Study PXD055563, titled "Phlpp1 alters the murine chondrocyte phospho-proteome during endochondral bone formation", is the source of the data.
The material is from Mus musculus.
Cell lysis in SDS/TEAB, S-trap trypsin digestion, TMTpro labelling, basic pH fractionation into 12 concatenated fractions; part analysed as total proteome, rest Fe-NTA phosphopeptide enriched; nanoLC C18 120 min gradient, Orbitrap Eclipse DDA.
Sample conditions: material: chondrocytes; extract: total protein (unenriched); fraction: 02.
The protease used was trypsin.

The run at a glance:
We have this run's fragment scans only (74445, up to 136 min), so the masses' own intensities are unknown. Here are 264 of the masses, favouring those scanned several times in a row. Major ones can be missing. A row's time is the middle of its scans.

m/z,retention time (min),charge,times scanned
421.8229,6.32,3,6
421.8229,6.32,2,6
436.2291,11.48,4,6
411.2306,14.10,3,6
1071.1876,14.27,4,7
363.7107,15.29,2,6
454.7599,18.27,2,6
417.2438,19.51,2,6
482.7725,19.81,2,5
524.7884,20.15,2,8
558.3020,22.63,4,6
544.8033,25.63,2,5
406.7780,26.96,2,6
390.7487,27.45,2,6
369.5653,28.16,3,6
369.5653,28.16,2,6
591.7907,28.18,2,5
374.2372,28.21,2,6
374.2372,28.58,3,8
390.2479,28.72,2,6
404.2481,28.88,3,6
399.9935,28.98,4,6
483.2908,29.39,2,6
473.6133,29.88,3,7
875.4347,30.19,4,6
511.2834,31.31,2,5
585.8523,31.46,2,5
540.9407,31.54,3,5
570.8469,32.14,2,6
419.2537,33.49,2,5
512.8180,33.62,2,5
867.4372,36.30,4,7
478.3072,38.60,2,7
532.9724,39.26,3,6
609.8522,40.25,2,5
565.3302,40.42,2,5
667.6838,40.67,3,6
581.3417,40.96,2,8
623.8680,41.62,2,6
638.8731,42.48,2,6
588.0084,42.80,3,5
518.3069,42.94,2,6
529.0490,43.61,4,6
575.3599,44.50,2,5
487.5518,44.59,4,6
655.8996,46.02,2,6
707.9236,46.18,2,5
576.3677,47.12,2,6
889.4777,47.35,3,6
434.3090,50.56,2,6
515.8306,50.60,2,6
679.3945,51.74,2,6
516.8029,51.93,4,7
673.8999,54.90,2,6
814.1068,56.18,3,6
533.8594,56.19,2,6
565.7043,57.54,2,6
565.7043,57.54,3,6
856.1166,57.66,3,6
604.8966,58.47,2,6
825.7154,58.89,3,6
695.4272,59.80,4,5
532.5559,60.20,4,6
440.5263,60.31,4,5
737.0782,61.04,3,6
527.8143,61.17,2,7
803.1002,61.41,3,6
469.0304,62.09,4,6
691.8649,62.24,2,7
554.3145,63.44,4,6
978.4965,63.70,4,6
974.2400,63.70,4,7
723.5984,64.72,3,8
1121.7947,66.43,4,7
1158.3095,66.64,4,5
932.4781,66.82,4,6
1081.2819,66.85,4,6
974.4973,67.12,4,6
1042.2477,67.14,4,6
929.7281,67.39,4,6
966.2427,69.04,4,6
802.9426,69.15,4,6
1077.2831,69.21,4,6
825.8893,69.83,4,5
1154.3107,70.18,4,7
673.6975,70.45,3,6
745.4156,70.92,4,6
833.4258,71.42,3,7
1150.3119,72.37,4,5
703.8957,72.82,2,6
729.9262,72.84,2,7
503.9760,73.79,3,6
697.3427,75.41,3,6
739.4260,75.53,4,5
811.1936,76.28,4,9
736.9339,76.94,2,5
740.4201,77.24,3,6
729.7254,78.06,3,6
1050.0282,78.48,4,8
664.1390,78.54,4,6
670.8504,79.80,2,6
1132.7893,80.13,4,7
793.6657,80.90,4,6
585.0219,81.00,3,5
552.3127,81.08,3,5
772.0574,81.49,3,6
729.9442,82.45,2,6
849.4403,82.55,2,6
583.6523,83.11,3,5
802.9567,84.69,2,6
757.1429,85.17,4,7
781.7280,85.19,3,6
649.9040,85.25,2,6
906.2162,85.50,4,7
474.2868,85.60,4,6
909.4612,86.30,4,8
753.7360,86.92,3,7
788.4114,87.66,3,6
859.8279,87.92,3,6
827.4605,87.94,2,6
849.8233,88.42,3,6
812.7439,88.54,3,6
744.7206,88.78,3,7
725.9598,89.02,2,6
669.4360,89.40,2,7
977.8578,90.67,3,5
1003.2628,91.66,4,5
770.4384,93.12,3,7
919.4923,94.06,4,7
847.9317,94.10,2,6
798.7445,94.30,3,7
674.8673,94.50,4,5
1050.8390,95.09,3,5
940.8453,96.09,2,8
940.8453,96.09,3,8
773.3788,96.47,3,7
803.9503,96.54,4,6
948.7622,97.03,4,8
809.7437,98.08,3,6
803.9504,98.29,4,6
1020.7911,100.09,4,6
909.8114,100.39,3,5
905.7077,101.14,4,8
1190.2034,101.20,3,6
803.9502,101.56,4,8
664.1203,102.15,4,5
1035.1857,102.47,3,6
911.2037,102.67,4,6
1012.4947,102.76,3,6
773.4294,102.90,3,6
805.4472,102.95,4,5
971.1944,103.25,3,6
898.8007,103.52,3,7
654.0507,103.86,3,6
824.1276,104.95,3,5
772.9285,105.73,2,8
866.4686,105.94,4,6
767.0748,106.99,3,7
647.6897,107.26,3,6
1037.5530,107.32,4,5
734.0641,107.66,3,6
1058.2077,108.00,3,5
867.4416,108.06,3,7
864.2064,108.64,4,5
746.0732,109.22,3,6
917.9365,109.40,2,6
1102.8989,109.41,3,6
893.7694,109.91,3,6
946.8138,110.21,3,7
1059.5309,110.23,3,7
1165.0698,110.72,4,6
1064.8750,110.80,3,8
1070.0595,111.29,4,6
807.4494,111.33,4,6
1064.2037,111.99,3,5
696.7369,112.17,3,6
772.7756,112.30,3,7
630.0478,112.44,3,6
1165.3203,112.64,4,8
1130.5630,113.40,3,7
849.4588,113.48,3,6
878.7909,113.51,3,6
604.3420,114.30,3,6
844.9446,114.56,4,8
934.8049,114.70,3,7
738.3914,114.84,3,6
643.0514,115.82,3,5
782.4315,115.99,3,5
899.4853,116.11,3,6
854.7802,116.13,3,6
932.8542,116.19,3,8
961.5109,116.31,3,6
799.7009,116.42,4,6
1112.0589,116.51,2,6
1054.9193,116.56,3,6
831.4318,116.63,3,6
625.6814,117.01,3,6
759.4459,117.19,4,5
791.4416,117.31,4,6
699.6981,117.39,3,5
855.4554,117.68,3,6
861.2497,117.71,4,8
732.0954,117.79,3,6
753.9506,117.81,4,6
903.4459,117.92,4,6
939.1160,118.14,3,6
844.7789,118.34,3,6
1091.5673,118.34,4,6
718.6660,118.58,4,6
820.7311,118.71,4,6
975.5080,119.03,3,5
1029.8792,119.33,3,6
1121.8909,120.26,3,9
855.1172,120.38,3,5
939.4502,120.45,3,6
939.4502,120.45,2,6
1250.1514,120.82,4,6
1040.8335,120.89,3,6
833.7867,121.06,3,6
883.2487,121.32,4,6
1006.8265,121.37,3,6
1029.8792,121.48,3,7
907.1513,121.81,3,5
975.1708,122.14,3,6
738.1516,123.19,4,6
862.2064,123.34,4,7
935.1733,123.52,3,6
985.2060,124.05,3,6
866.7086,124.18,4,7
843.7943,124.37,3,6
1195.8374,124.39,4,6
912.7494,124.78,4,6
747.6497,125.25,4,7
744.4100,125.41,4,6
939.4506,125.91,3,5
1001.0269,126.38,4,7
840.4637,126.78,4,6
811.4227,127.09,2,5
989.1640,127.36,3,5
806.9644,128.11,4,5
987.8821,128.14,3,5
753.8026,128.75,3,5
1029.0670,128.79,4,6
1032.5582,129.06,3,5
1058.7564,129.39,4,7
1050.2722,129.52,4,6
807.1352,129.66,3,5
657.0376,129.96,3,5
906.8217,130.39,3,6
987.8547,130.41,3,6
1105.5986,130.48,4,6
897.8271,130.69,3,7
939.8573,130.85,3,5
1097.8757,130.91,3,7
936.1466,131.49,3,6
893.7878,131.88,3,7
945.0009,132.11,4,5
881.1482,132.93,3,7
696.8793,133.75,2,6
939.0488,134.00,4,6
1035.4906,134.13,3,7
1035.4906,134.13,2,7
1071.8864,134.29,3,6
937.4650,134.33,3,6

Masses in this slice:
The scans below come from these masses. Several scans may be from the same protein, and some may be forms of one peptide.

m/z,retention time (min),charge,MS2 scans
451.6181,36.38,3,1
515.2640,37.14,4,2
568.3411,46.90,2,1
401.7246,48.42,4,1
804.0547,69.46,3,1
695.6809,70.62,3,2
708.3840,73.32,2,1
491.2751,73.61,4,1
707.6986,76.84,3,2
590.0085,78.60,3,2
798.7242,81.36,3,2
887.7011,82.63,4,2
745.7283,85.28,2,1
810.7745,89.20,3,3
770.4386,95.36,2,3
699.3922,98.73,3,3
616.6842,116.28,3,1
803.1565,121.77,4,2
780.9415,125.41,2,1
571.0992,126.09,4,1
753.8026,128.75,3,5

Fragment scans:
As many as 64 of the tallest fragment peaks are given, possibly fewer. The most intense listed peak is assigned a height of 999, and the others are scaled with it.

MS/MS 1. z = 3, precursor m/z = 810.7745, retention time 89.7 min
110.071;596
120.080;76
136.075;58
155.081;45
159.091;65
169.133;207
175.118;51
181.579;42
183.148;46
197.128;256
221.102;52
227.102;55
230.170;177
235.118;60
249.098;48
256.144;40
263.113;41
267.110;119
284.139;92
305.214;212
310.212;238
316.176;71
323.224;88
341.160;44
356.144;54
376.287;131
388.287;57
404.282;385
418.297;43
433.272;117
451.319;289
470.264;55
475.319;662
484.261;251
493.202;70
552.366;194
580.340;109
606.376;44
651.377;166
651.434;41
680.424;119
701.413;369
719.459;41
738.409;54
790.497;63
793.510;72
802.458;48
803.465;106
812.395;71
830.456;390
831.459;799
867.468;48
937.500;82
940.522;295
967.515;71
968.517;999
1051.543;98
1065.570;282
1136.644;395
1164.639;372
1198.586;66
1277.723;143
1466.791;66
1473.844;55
Best match: [TMTpro]-QFASQANM[Oxidation]VGPWIQTK[TMTpro] (90%)
Annotation: immonium F = 120.080 | immonium W = 159.091 | cleaved tag = 305.214 | b_1 = 433.272 | y_1 = 451.319 | y_2 = 552.366 | b_2 = 580.340 | b_3 = 651.377 | y_3 = 680.424 | b_4 = 738.409 | y_4 = 793.510 | b_6 = 937.500 | b_7 = 1051.543 | b_8 = 1198.586

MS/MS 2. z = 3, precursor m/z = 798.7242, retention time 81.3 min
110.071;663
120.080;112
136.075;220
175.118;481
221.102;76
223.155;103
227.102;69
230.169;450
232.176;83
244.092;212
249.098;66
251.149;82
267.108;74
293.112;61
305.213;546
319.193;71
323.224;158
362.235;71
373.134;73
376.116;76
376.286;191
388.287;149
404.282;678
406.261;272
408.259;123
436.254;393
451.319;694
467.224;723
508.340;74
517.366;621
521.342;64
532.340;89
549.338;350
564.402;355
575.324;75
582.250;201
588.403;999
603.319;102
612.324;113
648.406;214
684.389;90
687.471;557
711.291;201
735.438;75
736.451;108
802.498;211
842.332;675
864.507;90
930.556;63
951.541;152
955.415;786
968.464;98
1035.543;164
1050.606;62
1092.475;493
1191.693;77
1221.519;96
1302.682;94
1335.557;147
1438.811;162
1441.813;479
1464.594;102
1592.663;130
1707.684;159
Best match: [TMTpro]-VLAVN[Deamidated]QENEHLMEDYER (99%)
Annotation: immonium H = 110.071 | immonium Y = 136.075 | y_1 = 175.118 | internal HL-CO = 223.155 | internal N[Deamidated]Q = 244.092 | internal EH-H2O = 249.098 | internal HL = 251.149 | internal EH = 267.108 | internal YE = 293.112 | cleaved tag = 305.213 | internal N[Deamidated]QE = 373.134 | internal MED = 376.116 | a_1 = 376.286 | b_1 = 404.282 | y_3 = 467.224 | b_2 = 517.366 | y_4 = 582.250 | b_3 = 588.403 | b_4 = 687.471 | y_5 = 711.291 | b_5 = 802.498 | y_6 = 842.332 | b_6 = 930.556 | y_7 = 955.415 | y_8 = 1092.475 | y_9 = 1221.519 | b_9 = 1302.682 | y_10 = 1335.557 | y_11 = 1464.594 | y_12 = 1592.663 | y_13 = 1707.684

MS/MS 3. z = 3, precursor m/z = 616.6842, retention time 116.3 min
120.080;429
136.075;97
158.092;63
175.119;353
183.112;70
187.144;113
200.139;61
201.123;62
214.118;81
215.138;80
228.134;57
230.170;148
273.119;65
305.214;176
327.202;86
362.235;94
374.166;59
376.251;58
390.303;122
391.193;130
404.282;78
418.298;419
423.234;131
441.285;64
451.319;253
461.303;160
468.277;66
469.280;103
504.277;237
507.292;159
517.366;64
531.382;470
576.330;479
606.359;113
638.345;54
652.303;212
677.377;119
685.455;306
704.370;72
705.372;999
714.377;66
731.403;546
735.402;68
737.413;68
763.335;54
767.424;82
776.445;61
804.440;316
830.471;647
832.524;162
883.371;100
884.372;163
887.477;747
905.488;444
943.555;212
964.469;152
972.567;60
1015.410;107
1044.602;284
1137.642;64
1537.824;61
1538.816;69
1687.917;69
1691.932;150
Best match: [TMTpro]-GVDEVTIVNILTN[Deamidated]R (99%)
Annotation: y_1-NH3 = 158.092 | y_1 = 175.119 | internal VT-H2O = 183.112 | internal TI-CO = 187.144 | internal NI-CO = 200.139 | internal VT = 201.123 | internal VN = 214.118 | internal TI = 215.138 | internal NI = 228.134 | y_2-NH3 = 273.119 | cleaved tag = 305.214 | internal IVN = 327.202 | b_1 = 362.235 | y_3-NH3 = 374.166 | y_3 = 391.193 | b_2 = 461.303 | y_4 = 504.277 | b_3 = 576.330 | a_4 = 677.377 | b_4 = 705.372 | y_6-NH3 = 714.377 | y_6 = 731.403 | a_5 = 776.445 | b_5 = 804.440 | y_7 = 830.471 | b_6-H2O = 887.477 | b_6 = 905.488 | y_8 = 943.555 | y_9 = 1044.602

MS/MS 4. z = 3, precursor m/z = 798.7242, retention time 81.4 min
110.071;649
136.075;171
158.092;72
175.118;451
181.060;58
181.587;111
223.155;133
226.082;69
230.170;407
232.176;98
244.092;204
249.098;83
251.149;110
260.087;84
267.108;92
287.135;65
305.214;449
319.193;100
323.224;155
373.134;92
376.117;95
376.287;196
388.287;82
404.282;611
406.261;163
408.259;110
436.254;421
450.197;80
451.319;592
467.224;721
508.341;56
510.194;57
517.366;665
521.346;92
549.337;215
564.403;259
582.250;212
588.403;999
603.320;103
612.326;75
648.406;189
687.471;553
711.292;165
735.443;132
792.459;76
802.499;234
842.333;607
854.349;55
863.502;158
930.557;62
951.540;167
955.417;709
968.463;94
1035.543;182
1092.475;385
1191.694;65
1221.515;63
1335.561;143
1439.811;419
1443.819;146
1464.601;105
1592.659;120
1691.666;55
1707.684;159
Same precursor as scan 2 and at about the same time. Shared peaks include scan 2's y_6, y_7, y_8, y_9, y_10, y_11, y_12 and y_13.
Best match: [TMTpro]-VLAVN[Deamidated]QENEHLMEDYER (99%)
Annotation: immonium H = 110.071 | immonium Y = 136.075 | y_1-NH3 = 158.092 | y_1 = 175.118 | internal HL-CO = 223.155 | internal N[Deamidated]Q = 244.092 | internal EH-H2O = 249.098 | internal HL = 251.149 | internal EH = 267.108 | y_2-NH3 = 287.135 | cleaved tag = 305.214 | internal N[Deamidated]QE = 373.134 | internal MED = 376.117 | a_1 = 376.287 | b_1 = 404.282 | y_3-NH3 = 450.197 | y_3 = 467.224 | internal ENEH = 510.194 | b_2 = 517.366 | y_4 = 582.250 | b_3 = 588.403 | b_4 = 687.471 | y_5 = 711.292 | b_5 = 802.499 | y_6 = 842.333 | y_13²⁺ = 854.349 | b_6 = 930.557 | y_7 = 955.417 | y_8 = 1092.475 | y_9 = 1221.515 | y_10 = 1335.561 | y_11 = 1464.601 | y_12 = 1592.659 | y_13 = 1707.684

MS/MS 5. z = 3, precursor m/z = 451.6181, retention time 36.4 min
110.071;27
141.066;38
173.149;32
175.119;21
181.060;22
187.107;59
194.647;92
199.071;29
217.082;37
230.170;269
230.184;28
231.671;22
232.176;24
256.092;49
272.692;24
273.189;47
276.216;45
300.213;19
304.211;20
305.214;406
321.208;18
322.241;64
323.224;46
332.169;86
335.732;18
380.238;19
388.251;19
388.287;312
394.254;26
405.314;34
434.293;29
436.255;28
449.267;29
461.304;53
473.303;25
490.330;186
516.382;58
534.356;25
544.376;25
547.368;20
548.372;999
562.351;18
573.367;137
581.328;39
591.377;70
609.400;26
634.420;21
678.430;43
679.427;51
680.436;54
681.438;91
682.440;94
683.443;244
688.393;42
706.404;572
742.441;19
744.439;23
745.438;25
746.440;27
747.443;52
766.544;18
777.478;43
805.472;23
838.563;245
Best match: K[TMTpro]GTDVPK[TMTpro] (40%); or [TMTpro]-KGTDVPK[TMTpro] (5%)
The fragments leave the site open.
Annotation (top candidate): cleaved tag = 305.214 | a_1 = 405.314 | y_1-NH3 = 434.293 | b_2-NH3 = 473.303 | b_2 = 490.330 | y_2 = 548.372 | b_3-H2O = 573.367 | b_3 = 591.377 | b_4-H2O = 688.393 | b_4 = 706.404 | y_4-NH3 = 745.438 | a_5 = 777.478 | b_5 = 805.472

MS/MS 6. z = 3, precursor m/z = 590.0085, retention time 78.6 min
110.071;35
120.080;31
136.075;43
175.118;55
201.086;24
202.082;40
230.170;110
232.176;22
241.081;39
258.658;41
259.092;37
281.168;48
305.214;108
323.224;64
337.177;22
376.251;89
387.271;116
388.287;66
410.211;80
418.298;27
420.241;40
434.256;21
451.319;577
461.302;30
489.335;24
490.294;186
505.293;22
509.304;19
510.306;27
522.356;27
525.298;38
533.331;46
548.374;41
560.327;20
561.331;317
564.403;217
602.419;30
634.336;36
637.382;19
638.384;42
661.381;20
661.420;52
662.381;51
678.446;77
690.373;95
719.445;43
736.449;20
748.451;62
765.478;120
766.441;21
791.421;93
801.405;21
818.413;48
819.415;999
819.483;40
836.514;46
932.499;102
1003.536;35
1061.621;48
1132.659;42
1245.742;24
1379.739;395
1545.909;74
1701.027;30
Best match: [TMTpro]-ANAEELASNLK[TMTpro] (99%)
Annotation: internal AE = 201.086 | internal SN = 202.082 | internal EE-H2O = 241.081 | internal EE = 259.092 | cleaved tag = 305.214 | b_1 = 376.251 | y_1 = 451.319 | b_2 = 490.294 | a_3 = 533.331 | b_3 = 561.331 | y_2 = 564.403 | y_3-NH3 = 661.420 | a_4 = 662.381 | y_3 = 678.446 | b_4 = 690.373 | y_4-NH3 = 748.451 | y_4 = 765.478 | a_5 = 791.421 | b_5-H2O = 801.405 | b_5 = 819.415 | y_5-NH3 = 819.483 | y_5 = 836.514 | b_6 = 932.499 | b_7 = 1003.536 | y_7-NH3 = 1061.621

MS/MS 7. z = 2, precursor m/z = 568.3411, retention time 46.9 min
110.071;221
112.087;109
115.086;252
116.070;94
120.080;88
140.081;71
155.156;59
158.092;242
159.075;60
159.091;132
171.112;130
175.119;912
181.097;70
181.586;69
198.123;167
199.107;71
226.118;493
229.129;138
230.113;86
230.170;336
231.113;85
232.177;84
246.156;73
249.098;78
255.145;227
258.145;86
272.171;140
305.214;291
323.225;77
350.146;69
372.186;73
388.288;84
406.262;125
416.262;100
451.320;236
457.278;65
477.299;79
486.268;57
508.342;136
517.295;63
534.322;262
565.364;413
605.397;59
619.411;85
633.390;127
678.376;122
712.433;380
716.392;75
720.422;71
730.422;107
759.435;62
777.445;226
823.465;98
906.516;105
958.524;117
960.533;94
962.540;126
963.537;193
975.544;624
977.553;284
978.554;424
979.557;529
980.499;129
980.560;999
Best match: [TMTpro]-TAGVSGLAR (99%)
Annotation: immonium R-NH3 = 112.087 | y_1-NH3 = 158.092 | y_1 = 175.119 | y_2-NH3 = 229.129 | y_2 = 246.156 | internal SGL = 258.145 | cleaved tag = 305.214 | b_1 = 406.262 | y_4 = 416.262 | b_2 = 477.299 | y_5-NH3 = 486.268 | b_3 = 534.322 | a_4 = 605.397 | b_4 = 633.390 | b_5 = 720.422 | y_8 = 730.422 | b_6-H2O = 759.435 | b_6 = 777.445

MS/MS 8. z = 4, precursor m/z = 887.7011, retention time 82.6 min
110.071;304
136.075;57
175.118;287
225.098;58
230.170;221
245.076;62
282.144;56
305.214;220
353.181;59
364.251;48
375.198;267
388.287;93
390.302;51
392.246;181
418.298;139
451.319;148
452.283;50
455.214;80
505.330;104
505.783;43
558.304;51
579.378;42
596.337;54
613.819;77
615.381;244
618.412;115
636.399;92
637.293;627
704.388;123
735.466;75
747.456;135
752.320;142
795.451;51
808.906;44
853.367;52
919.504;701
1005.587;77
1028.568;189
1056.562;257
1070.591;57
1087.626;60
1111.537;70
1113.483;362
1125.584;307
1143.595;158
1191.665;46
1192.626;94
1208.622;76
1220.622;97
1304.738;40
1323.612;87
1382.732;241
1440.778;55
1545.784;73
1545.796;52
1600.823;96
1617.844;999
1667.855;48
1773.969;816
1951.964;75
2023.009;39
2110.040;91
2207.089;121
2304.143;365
Best match: [TMTpro]-LSLEGDHSTPPSAYGSVK[TMTpro]PYTN[Deamidated]FDAER (99%)
Annotation: immonium H = 110.071 | immonium Y = 136.075 | y_1 = 175.118 | internal HS = 225.098 | internal PPS = 282.144 | cleaved tag = 305.214 | internal PPSA = 353.181 | y_3 = 375.198 | a_1 = 390.302 | b_1 = 418.298 | b_2 = 505.330 | b_9-H2O²⁺ = 613.819 | b_3 = 618.412 | y_5 = 637.293 | b_4 = 747.456 | y_6 = 752.320 | y_7 = 853.367 | b_6 = 919.504 | a_7 = 1028.568 | b_7 = 1056.562 | y_9 = 1113.483 | b_8-H2O = 1125.584 | b_8 = 1143.595 | y_10 = 1545.784 | y_14 = 1951.964 | y_15 = 2023.009 | y_16 = 2110.040 | y_17 = 2207.089 | y_18 = 2304.143

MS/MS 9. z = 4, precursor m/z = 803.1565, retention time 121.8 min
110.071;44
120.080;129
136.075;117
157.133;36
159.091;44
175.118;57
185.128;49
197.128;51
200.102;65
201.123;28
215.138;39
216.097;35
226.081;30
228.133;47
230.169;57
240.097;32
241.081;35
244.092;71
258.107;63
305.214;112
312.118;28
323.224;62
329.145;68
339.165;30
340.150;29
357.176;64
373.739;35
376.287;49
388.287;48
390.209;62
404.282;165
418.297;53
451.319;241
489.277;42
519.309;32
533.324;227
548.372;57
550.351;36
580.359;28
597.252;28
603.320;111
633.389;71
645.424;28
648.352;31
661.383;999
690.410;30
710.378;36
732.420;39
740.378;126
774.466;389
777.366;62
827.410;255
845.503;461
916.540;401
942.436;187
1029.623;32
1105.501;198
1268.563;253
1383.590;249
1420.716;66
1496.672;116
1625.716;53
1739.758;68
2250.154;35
Best match: [TMTpro]-VEQIAAIAQELNELDYYDSHNVNTR (99%)
Annotation: immonium H = 110.071 | immonium Y = 136.075 | internal IA-CO = 157.133 | y_1 = 175.118 | internal IA = 185.128 | internal AQ = 200.102 | internal NT = 216.097 | internal NE-H2O = 226.081 | internal LN = 228.133 | internal EQ-H2O = 240.097 | internal NE = 244.092 | internal EQ = 258.107 | cleaved tag = 305.214 | internal AQE = 329.145 | internal ELN-H2O = 339.165 | internal ELN = 357.176 | a_1 = 376.287 | y_3 = 390.209 | b_1 = 404.282 | y_4 = 489.277 | b_2 = 533.324 | y_5 = 603.320 | a_3 = 633.389 | b_3 = 661.383 | y_6 = 740.378 | b_4 = 774.466 | y_7 = 827.410 | b_5 = 845.503 | b_6 = 916.540 | y_8 = 942.436 | b_7 = 1029.623 | y_9 = 1105.501 | y_10 = 1268.563 | y_11 = 1383.590 | y_12 = 1496.672 | y_13 = 1625.716 | y_14 = 1739.758 | b_17-H2O = 2250.154

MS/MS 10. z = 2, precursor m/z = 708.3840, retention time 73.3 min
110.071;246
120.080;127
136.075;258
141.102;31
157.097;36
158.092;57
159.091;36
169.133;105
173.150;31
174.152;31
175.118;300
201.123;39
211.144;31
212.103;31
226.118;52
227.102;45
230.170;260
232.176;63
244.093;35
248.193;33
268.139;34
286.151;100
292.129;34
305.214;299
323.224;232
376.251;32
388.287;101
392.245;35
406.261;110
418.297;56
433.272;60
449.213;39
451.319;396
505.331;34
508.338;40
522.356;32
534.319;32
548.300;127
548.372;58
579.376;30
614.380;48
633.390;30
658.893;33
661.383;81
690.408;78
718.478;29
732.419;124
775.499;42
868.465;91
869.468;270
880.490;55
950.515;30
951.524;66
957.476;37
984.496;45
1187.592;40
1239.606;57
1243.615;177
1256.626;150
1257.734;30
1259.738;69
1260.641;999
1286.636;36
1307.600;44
Best match: [TMTpro]-QDIAFAYQR (99%)
Annotation: immonium F = 120.080 | immonium Y = 136.075 | y_1-NH3 = 158.092 | y_1 = 175.118 | y_2-NH3 = 286.151 | cleaved tag = 305.214 | b_1 = 433.272 | y_3-NH3 = 449.213 | b_2 = 548.300 | a_3 = 633.390 | b_3 = 661.383 | b_4 = 732.419 | y_7 = 868.465

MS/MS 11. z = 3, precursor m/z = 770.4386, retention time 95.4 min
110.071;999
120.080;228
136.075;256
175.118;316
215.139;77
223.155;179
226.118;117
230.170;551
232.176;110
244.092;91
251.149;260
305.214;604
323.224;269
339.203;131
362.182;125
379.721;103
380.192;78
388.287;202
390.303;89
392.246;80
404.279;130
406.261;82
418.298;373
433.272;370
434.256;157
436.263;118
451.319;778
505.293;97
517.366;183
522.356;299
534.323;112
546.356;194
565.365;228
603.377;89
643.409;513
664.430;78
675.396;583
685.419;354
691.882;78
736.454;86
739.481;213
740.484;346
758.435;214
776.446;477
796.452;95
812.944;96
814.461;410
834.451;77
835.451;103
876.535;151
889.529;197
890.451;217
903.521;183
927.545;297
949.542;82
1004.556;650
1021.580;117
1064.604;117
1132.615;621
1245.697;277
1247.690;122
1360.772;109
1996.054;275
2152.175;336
Best match: [TMTpro]-QLETIDQLHLEYAK[TMTpro] (99%)
Annotation: immonium H = 110.071 | immonium Y = 136.075 | internal TI = 215.139 | internal LH-CO = 223.155 | internal DQ = 244.092 | internal LH = 251.149 | cleaved tag = 305.214 | internal HLE-H2O = 362.182 | internal HLE = 380.192 | b_1 = 433.272 | y_1 = 451.319 | y_2 = 522.356 | b_2 = 546.356 | b_3 = 675.396 | y_3 = 685.419 | b_9²⁺ = 691.882 | b_4-H2O = 758.435 | b_4 = 776.446 | y_4-H2O = 796.452 | b_11²⁺ = 812.944 | y_4 = 814.461 | b_5 = 889.529 | y_5 = 927.545 | b_6 = 1004.556 | y_6 = 1064.604 | b_7 = 1132.615 | b_8 = 1245.697

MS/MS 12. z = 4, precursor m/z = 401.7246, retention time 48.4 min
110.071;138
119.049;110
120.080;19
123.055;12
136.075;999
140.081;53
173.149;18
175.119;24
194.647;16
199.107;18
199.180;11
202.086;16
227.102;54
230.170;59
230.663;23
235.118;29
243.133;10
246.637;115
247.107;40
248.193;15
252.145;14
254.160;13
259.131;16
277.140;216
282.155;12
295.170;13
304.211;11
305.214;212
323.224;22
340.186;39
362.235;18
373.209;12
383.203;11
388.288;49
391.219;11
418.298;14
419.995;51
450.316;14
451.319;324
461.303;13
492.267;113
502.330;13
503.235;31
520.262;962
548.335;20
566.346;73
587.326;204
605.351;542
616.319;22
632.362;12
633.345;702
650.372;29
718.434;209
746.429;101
Best match: HRPELIEYDK[TMTpro] (99%)
Annotation: immonium H = 110.071 | immonium Y = 136.075 | internal PE-CO = 199.107 | internal PE = 227.102 | internal EL = 243.133 | internal RP = 254.160 | b_2-NH3 = 277.140 | cleaved tag = 305.214 | internal PEL = 340.186 | b_3-H2O = 373.209 | internal RPE = 383.203 | b_3 = 391.219 | y_1 = 451.319 | a_4 = 492.267 | b_4-NH3 = 503.235 | b_4 = 520.262 | y_2-H2O = 548.335 | y_2 = 566.346 | a_5 = 605.351 | b_5-NH3 = 616.319 | b_5 = 633.345 | a_6 = 718.434 | b_6 = 746.429

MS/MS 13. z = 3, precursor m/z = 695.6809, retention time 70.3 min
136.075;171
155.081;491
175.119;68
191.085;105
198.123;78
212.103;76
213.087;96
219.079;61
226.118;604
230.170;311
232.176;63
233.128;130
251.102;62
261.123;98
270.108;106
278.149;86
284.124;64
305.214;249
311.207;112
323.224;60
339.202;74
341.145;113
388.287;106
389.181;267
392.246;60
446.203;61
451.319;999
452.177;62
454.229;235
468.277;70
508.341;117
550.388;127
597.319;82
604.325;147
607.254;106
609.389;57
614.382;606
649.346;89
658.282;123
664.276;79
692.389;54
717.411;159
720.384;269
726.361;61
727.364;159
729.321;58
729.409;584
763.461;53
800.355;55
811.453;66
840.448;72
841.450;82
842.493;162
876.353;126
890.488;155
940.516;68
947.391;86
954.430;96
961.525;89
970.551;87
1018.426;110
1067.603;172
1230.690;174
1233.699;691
Best match: M[Oxidation]APYQGPDAAPGALDYK[TMTpro] (95%); or MAP[Oxidation]YQGPDAAPGALDYK[TMTpro] (5%)
The fragments leave the site open.
Annotation (top candidate): immonium Y = 136.075 | b_2-CH4SO = 155.081 | a_2 = 191.085 | b_2 = 219.079 | internal APG = 226.118 | internal GPD = 270.108 | internal PDA = 284.124 | cleaved tag = 305.214 | internal PGAL = 339.202 | internal GPDA = 341.145 | internal PYQ = 389.181 | internal PYQG = 446.203 | y_1 = 451.319 | internal PGALD = 454.229 | b_5 = 607.254 | y_2 = 614.382 | internal PYQGPD = 658.282 | b_6 = 664.276 | y_3 = 729.409 | y_4 = 842.493 | b_8 = 876.353 | b_9 = 947.391 | b_10-CH4SO = 954.430 | y_6 = 970.551 | b_10 = 1018.426 | y_7 = 1067.603

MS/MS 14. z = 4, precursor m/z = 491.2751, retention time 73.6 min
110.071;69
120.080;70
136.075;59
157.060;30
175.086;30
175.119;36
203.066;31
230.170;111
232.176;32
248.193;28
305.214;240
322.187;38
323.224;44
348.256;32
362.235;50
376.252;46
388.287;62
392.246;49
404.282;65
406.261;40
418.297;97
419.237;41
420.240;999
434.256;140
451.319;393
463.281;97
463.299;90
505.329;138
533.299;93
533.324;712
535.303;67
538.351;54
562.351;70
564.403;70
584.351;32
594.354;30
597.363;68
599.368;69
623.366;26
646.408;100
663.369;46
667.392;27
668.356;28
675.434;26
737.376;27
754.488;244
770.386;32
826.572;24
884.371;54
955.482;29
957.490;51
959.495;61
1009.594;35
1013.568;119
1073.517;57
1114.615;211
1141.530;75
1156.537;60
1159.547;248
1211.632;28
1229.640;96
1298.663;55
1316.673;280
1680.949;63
Best match: [TMTpro]-DIISDTSGDFRK[TMTpro] (99%)
Annotation: immonium F = 120.080 | internal SD = 203.066 | cleaved tag = 305.214 | a_1 = 392.246 | b_1 = 420.240 | y_1 = 451.319 | a_2 = 505.329 | b_2 = 533.324 | b_3 = 646.408 | y_3 = 754.488 | y_6 = 1013.568 | y_7 = 1114.615 | y_8-H2O = 1211.632 | y_8 = 1229.640 | y_9-H2O = 1298.663 | y_9 = 1316.673

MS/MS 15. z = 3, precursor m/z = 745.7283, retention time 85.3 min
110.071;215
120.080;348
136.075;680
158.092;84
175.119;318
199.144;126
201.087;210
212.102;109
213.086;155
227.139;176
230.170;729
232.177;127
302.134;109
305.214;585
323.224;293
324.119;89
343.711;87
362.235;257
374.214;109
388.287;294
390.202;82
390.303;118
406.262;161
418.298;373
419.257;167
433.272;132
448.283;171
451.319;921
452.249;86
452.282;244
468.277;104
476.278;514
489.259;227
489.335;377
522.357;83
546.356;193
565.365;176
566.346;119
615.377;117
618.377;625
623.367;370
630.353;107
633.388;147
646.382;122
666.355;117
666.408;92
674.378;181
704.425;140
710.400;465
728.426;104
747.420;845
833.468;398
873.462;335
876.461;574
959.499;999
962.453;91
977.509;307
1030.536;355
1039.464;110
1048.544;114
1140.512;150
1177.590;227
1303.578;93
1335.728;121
Best match: [TMTpro]-LAEEETAEAIYSGDK[TMTpro] isolated at M+1 (99%)
Annotation: immonium Y = 136.075 | internal AE = 201.087 | internal ETA = 302.134 | cleaved tag = 305.214 | a_1 = 390.303 | b_1 = 418.298 | y_1 = 451.319 | b_2 = 489.335 | y_2 = 566.346 | b_3 = 618.377 | y_3 = 623.367 | y_4 = 710.400 | b_4 = 747.420 | y_5 = 873.462 | b_5 = 876.461 | b_6-H2O = 959.499 | b_6 = 977.509 | b_7-H2O = 1030.536 | b_7 = 1048.544 | b_8 = 1177.590

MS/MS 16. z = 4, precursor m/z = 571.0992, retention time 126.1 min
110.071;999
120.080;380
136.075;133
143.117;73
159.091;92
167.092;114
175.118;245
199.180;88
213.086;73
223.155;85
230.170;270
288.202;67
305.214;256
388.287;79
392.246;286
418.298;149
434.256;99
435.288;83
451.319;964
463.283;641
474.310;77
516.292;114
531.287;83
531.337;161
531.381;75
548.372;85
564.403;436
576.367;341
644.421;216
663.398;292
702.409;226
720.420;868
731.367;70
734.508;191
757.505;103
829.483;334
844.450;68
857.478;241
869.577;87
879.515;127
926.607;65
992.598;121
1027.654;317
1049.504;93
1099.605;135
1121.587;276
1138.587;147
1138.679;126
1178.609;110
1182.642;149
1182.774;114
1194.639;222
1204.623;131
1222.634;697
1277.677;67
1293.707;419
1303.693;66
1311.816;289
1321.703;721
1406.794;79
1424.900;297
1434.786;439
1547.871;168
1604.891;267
Best match: [TMTpro]-SALSGHLETVILGLLK[TMTpro], carrying a sodium ion in place of a proton (+21.982 Da) at an undetermined site (90%)
Annotation: immonium H = 110.071 | cleaved tag = 305.214 | b_1 = 392.246 | a_2 = 435.288 | y_1 = 451.319 | b_2 = 463.283 | a_3 = 548.372 | y_2 = 564.403 | b_3 = 576.367 | b_4 = 663.398 | b_5-H2O = 702.409 | b_5 = 720.420 | y_4 = 734.508 | a_6 = 829.483 | b_6 = 857.478 | b_8 = 1121.587 | a_9 = 1194.639 | b_9-H2O = 1204.623 | b_9 = 1222.634 | a_10 = 1293.707 | b_10-H2O = 1303.693 | y_9 = 1311.816 | b_10 = 1321.703 | a_11 = 1406.794 | y_10 = 1424.900 | b_11 = 1434.786 | b_12 = 1547.871 | b_13 = 1604.891

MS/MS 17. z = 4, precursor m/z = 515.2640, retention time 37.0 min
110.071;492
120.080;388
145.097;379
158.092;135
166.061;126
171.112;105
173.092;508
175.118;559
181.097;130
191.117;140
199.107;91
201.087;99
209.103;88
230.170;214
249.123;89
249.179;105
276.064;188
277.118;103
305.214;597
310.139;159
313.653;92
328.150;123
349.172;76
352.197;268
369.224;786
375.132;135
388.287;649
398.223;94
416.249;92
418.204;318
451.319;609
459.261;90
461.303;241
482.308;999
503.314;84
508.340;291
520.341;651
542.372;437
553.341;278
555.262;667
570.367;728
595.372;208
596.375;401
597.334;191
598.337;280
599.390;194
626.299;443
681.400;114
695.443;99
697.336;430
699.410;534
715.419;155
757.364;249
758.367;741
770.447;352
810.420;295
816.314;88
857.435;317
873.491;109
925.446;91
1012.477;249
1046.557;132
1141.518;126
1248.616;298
Best match: K[TMTpro]HEAFESDLAAHQDR (95%); or [TMTpro]-KHEAFESDLAAHQDR (5%)
The fragments leave the site open.
Annotation (top candidate): immonium H = 110.071 | immonium F = 120.080 | y_1-NH3 = 158.092 | y_1 = 175.118 | cleaved tag = 305.214 | y_5²⁺ = 313.653 | y_6²⁺ = 349.172 | y_3 = 418.204 | b_5²⁺ = 459.261 | a_2 = 542.372 | b_2-NH3 = 553.341 | y_4 = 555.262 | b_2 = 570.367 | y_5 = 626.299 | b_3-H2O = 681.400 | y_6 = 697.336 | b_3 = 699.410 | b_4 = 770.447 | y_7 = 810.420 | y_8 = 925.446 | y_9 = 1012.477 | b_6 = 1046.557 | y_10 = 1141.518 | b_8 = 1248.616

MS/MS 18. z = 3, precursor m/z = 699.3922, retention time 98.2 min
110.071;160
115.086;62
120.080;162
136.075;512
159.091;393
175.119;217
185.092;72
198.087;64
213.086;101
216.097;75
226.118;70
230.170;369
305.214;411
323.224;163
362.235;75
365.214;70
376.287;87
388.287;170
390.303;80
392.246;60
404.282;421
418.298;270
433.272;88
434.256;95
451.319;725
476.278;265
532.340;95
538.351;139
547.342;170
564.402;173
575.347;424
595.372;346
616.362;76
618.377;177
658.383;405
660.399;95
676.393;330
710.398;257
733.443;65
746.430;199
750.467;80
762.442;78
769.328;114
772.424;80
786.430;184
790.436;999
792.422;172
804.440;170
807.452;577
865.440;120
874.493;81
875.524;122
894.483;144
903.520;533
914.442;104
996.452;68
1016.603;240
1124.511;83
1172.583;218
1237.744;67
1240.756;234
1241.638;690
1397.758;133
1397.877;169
Best match: [TMTpro]-GGGVTNLLWSPDGSK[TMTpro] (99%)
Annotation: immonium W = 159.091 | internal SP = 185.092 | internal TN-H2O = 198.087 | internal PD = 213.086 | internal TN = 216.097 | cleaved tag = 305.214 | b_1 = 362.235 | y_1 = 451.319 | b_3 = 476.278 | y_2 = 538.351 | b_4 = 575.347 | y_3 = 595.372 | b_5-H2O = 658.383 | b_5 = 676.393 | y_4 = 710.398 | a_6 = 762.442 | b_6-H2O = 772.424 | b_6 = 790.436 | y_5 = 807.452 | a_7 = 875.524 | y_6 = 894.483 | b_7 = 903.520 | b_8 = 1016.603

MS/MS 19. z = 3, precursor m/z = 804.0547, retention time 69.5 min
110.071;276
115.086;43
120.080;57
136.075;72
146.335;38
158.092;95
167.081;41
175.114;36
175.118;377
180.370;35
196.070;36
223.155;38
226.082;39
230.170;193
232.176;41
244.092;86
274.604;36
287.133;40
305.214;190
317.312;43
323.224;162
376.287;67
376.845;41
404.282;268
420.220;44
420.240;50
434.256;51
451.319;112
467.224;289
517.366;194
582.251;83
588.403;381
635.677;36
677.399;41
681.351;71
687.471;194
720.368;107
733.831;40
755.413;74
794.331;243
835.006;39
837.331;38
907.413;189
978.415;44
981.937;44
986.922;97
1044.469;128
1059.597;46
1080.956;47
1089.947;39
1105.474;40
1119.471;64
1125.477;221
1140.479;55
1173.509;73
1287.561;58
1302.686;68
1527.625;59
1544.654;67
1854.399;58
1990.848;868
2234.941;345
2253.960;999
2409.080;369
Compared with scan 2, the neutral mass is about 15.99 Da heavier. Recurring here: that scan's b_1, b_2, b_3, b_4, b_9, y_1, y_3 and y_4.
Best match: [TMTpro]-VLAVN[Deamidated]QENEHLM[Oxidation]EDYER (70%); or [TMTpro]-VLAVNQ[Deamidated]ENEHLM[Oxidation]EDYER (15%); or [TMTpro]-VLAVNQEN[Deamidated]EHLM[Oxidation]EDYER (10%)
The fragments leave the site open.
Annotation (top candidate): immonium H = 110.071 | immonium Y = 136.075 | y_1-NH3 = 158.092 | y_1 = 175.118 | y_2-NH3 = 287.133 | cleaved tag = 305.214 | a_1 = 376.287 | b_1 = 404.282 | y_3 = 467.224 | b_2 = 517.366 | y_4 = 582.251 | b_3 = 588.403 | b_4 = 687.471 | b_10²⁺ = 720.368 | y_6-CH4SO = 794.331 | y_7-CH4SO = 907.413 | y_8-CH4SO = 1044.469 | b_7 = 1059.597 | y_9-CH4SO = 1173.509 | y_10-CH4SO = 1287.561 | b_9 = 1302.686 | y_12-CH4SO = 1544.654

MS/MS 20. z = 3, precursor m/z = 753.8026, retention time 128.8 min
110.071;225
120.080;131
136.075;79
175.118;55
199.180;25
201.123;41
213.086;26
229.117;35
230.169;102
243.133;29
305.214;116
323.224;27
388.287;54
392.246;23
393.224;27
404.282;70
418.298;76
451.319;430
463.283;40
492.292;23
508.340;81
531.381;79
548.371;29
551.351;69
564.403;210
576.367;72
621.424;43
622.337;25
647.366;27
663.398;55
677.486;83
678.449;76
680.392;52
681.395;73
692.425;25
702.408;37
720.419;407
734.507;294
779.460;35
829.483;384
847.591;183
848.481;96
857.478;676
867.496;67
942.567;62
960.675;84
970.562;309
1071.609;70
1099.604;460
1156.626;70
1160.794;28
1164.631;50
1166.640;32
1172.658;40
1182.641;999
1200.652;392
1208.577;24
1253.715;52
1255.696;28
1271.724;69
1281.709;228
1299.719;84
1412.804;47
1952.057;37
Compared with scan 16, this peptide measures about 21.98 Da lighter. The peaks in common include that scan's b_2, b_3, b_4, b_5, b_6, y_1, y_2 and y_4. Shifted by that mass: scan 16's b_8 to 1099.604, b_9 to 1200.652, b_10 to 1299.719, b_11 to 1412.804.
Best match: [TMTpro]-SALSGHLETVILGLLK[TMTpro] (99%)
Annotation: immonium H = 110.071 | internal LS = 201.123 | internal LE = 243.133 | cleaved tag = 305.214 | b_1 = 392.246 | y_1 = 451.319 | b_2 = 463.283 | a_3 = 548.371 | y_2 = 564.403 | b_3 = 576.367 | b_4 = 663.398 | y_3 = 677.486 | a_5 = 692.425 | b_5-H2O = 702.408 | b_5 = 720.419 | y_4 = 734.507 | a_6 = 829.483 | y_5 = 847.591 | b_6 = 857.478 | a_7 = 942.567 | y_6 = 960.675 | b_7 = 970.562 | a_8 = 1071.609 | b_8 = 1099.604 | y_8 = 1160.794 | a_9 = 1172.658 | b_9-H2O = 1182.641 | b_9 = 1200.652 | a_10 = 1271.724 | b_10-H2O = 1281.709 | b_10 = 1299.719 | b_11 = 1412.804

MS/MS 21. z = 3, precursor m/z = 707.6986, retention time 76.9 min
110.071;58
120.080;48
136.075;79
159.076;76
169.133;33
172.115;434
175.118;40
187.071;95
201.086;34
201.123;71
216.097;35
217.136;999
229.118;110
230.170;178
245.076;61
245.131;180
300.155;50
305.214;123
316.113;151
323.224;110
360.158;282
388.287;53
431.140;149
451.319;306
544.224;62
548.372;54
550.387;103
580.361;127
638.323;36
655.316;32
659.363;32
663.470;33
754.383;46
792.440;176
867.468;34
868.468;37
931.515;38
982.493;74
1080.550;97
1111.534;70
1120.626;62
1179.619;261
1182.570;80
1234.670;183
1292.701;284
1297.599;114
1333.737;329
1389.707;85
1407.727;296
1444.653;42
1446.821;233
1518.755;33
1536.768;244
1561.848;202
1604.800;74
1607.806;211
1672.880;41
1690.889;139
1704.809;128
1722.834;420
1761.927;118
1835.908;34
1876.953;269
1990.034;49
Best match: MLDAEDIVNTARPDEK[TMTpro] (99%)
Annotation: internal DA-CO = 159.076 | internal DA = 187.071 | internal AE = 201.086 | internal LD-CO = 201.123 | internal NT = 216.097 | a_2 = 217.136 | internal LD = 229.118 | internal ED = 245.076 | b_2 = 245.131 | internal LDA = 300.155 | cleaved tag = 305.214 | internal DAE = 316.113 | b_3 = 360.158 | internal DAED = 431.140 | y_1 = 451.319 | y_2 = 580.361 | y_4 = 792.440 | y_5-NH3 = 931.515 | y_7 = 1120.626 | y_8 = 1234.670 | y_9 = 1333.737 | y_10 = 1446.821 | y_11 = 1561.848 | y_12-H2O = 1672.880 | y_12 = 1690.889 | y_13 = 1761.927 | y_14 = 1876.953 | y_15 = 1990.034

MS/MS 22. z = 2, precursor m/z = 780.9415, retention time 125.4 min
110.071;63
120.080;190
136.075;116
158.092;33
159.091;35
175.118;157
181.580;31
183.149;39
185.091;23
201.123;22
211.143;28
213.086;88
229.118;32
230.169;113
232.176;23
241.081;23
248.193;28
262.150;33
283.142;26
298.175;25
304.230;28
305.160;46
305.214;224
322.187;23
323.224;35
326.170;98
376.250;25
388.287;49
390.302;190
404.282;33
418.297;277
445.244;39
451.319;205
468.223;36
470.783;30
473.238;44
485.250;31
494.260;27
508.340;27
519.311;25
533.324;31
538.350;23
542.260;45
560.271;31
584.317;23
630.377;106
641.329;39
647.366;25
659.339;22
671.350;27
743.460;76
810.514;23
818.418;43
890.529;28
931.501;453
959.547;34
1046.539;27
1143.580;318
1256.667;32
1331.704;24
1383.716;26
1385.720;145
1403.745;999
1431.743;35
Best match: [TMTpro]-LPDIFSVYFR (99%)
Annotation: immonium F = 120.080 | immonium Y = 136.075 | y_1-NH3 = 158.092 | y_1 = 175.118 | internal PD-CO = 185.091 | internal DI-CO = 201.123 | internal PD = 213.086 | internal DI = 229.118 | y_2-NH3 = 305.160 | cleaved tag = 305.214 | y_2 = 322.187 | internal PDI = 326.170 | a_1 = 390.302 | b_1 = 418.297 | y_3-NH3 = 468.223 | internal PDIF = 473.238 | y_3 = 485.250 | internal PDIFS = 560.271 | y_4 = 584.317 | b_3 = 630.377 | internal PDIFSV = 659.339 | y_5 = 671.350 | b_4 = 743.460 | y_6 = 818.418 | b_5 = 890.529 | y_7 = 931.501 | b_6-H2O = 959.547 | y_9 = 1143.580

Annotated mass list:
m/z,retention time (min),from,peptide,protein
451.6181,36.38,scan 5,K[TMTpro]GTDVPK[TMTpro] (only a guess),"Anxa2, if the peptide is right"
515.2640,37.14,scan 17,K[TMTpro]HEAFESDLAAHQDR (site uncertain),Actn4 (or a close relative)
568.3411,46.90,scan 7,[TMTpro]-TAGVSGLAR,Trip12
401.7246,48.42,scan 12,HRPELIEYDK[TMTpro],Actn4
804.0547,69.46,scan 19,[TMTpro]-VLAVN[Deamidated]QENEHLM[Oxidation]EDYER (site uncertain),Actn4
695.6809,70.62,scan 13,M[Oxidation]APYQGPDAAPGALDYK[TMTpro] (site uncertain),Actn4
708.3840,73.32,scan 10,[TMTpro]-QDIAFAYQR,Anxa2
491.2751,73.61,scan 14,[TMTpro]-DIISDTSGDFRK[TMTpro],Anxa2
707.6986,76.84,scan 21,MLDAEDIVNTARPDEK[TMTpro],Actn4
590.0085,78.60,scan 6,[TMTpro]-ANAEELASNLK[TMTpro],Ddx42
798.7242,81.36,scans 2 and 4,[TMTpro]-VLAVN[Deamidated]QENEHLMEDYER,Actn4
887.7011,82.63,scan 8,[TMTpro]-LSLEGDHSTPPSAYGSVK[TMTpro]PYTN[Deamidated]FDAER,Anxa2
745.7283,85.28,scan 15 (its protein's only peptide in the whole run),[TMTpro]-LAEEETAEAIYSGDK[TMTpro] isolated at M+1,Uggt2 (rests on one peptide)
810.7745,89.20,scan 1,[TMTpro]-QFASQANM[Oxidation]VGPWIQTK[TMTpro],Actn4
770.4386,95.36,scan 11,[TMTpro]-QLETIDQLHLEYAK[TMTpro],Actn4
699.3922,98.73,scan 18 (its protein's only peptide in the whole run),[TMTpro]-GGGVTNLLWSPDGSK[TMTpro],Aaas (rests on one peptide)
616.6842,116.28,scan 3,[TMTpro]-GVDEVTIVNILTN[Deamidated]R,Anxa2
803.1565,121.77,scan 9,[TMTpro]-VEQIAAIAQELNELDYYDSHNVNTR,Actn4
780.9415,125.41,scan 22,[TMTpro]-LPDIFSVYFR,Trip12
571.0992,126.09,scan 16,"[TMTpro]-SALSGHLETVILGLLK[TMTpro] plus a sodium ion in place of a proton (+21.982 Da), site not determined",Anxa2
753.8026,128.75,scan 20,[TMTpro]-SALSGHLETVILGLLK[TMTpro],Anxa2

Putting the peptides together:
- Scans 1, 2, 4, 9, 11, 12, 13, 17, 19 and 21: 8 peptides of Alpha-actinin-4 (Actn4, P57780). These scans cover residues 206-215, 241-256, 285-301, 456-495, 523-536, 654-669 and 884-900 of its 912 residues. 1 of the peptides could also come from a close relative.
- Scans 3, 8, 10, 14, 16 and 20: 5 peptides of Annexin A2 (Anxa2, P07356). These scans cover residues 11-37, 50-63, 69-77, 89-104 and 158-169 of its 339 residues. Scan 5 may belong here too.
- Scans 7 and 22: 2 peptides of E3 ubiquitin-protein ligase TRIP12 (Trip12, G5E870). These scans cover residues 946-955 and 1100-1108 of its 2025 residues.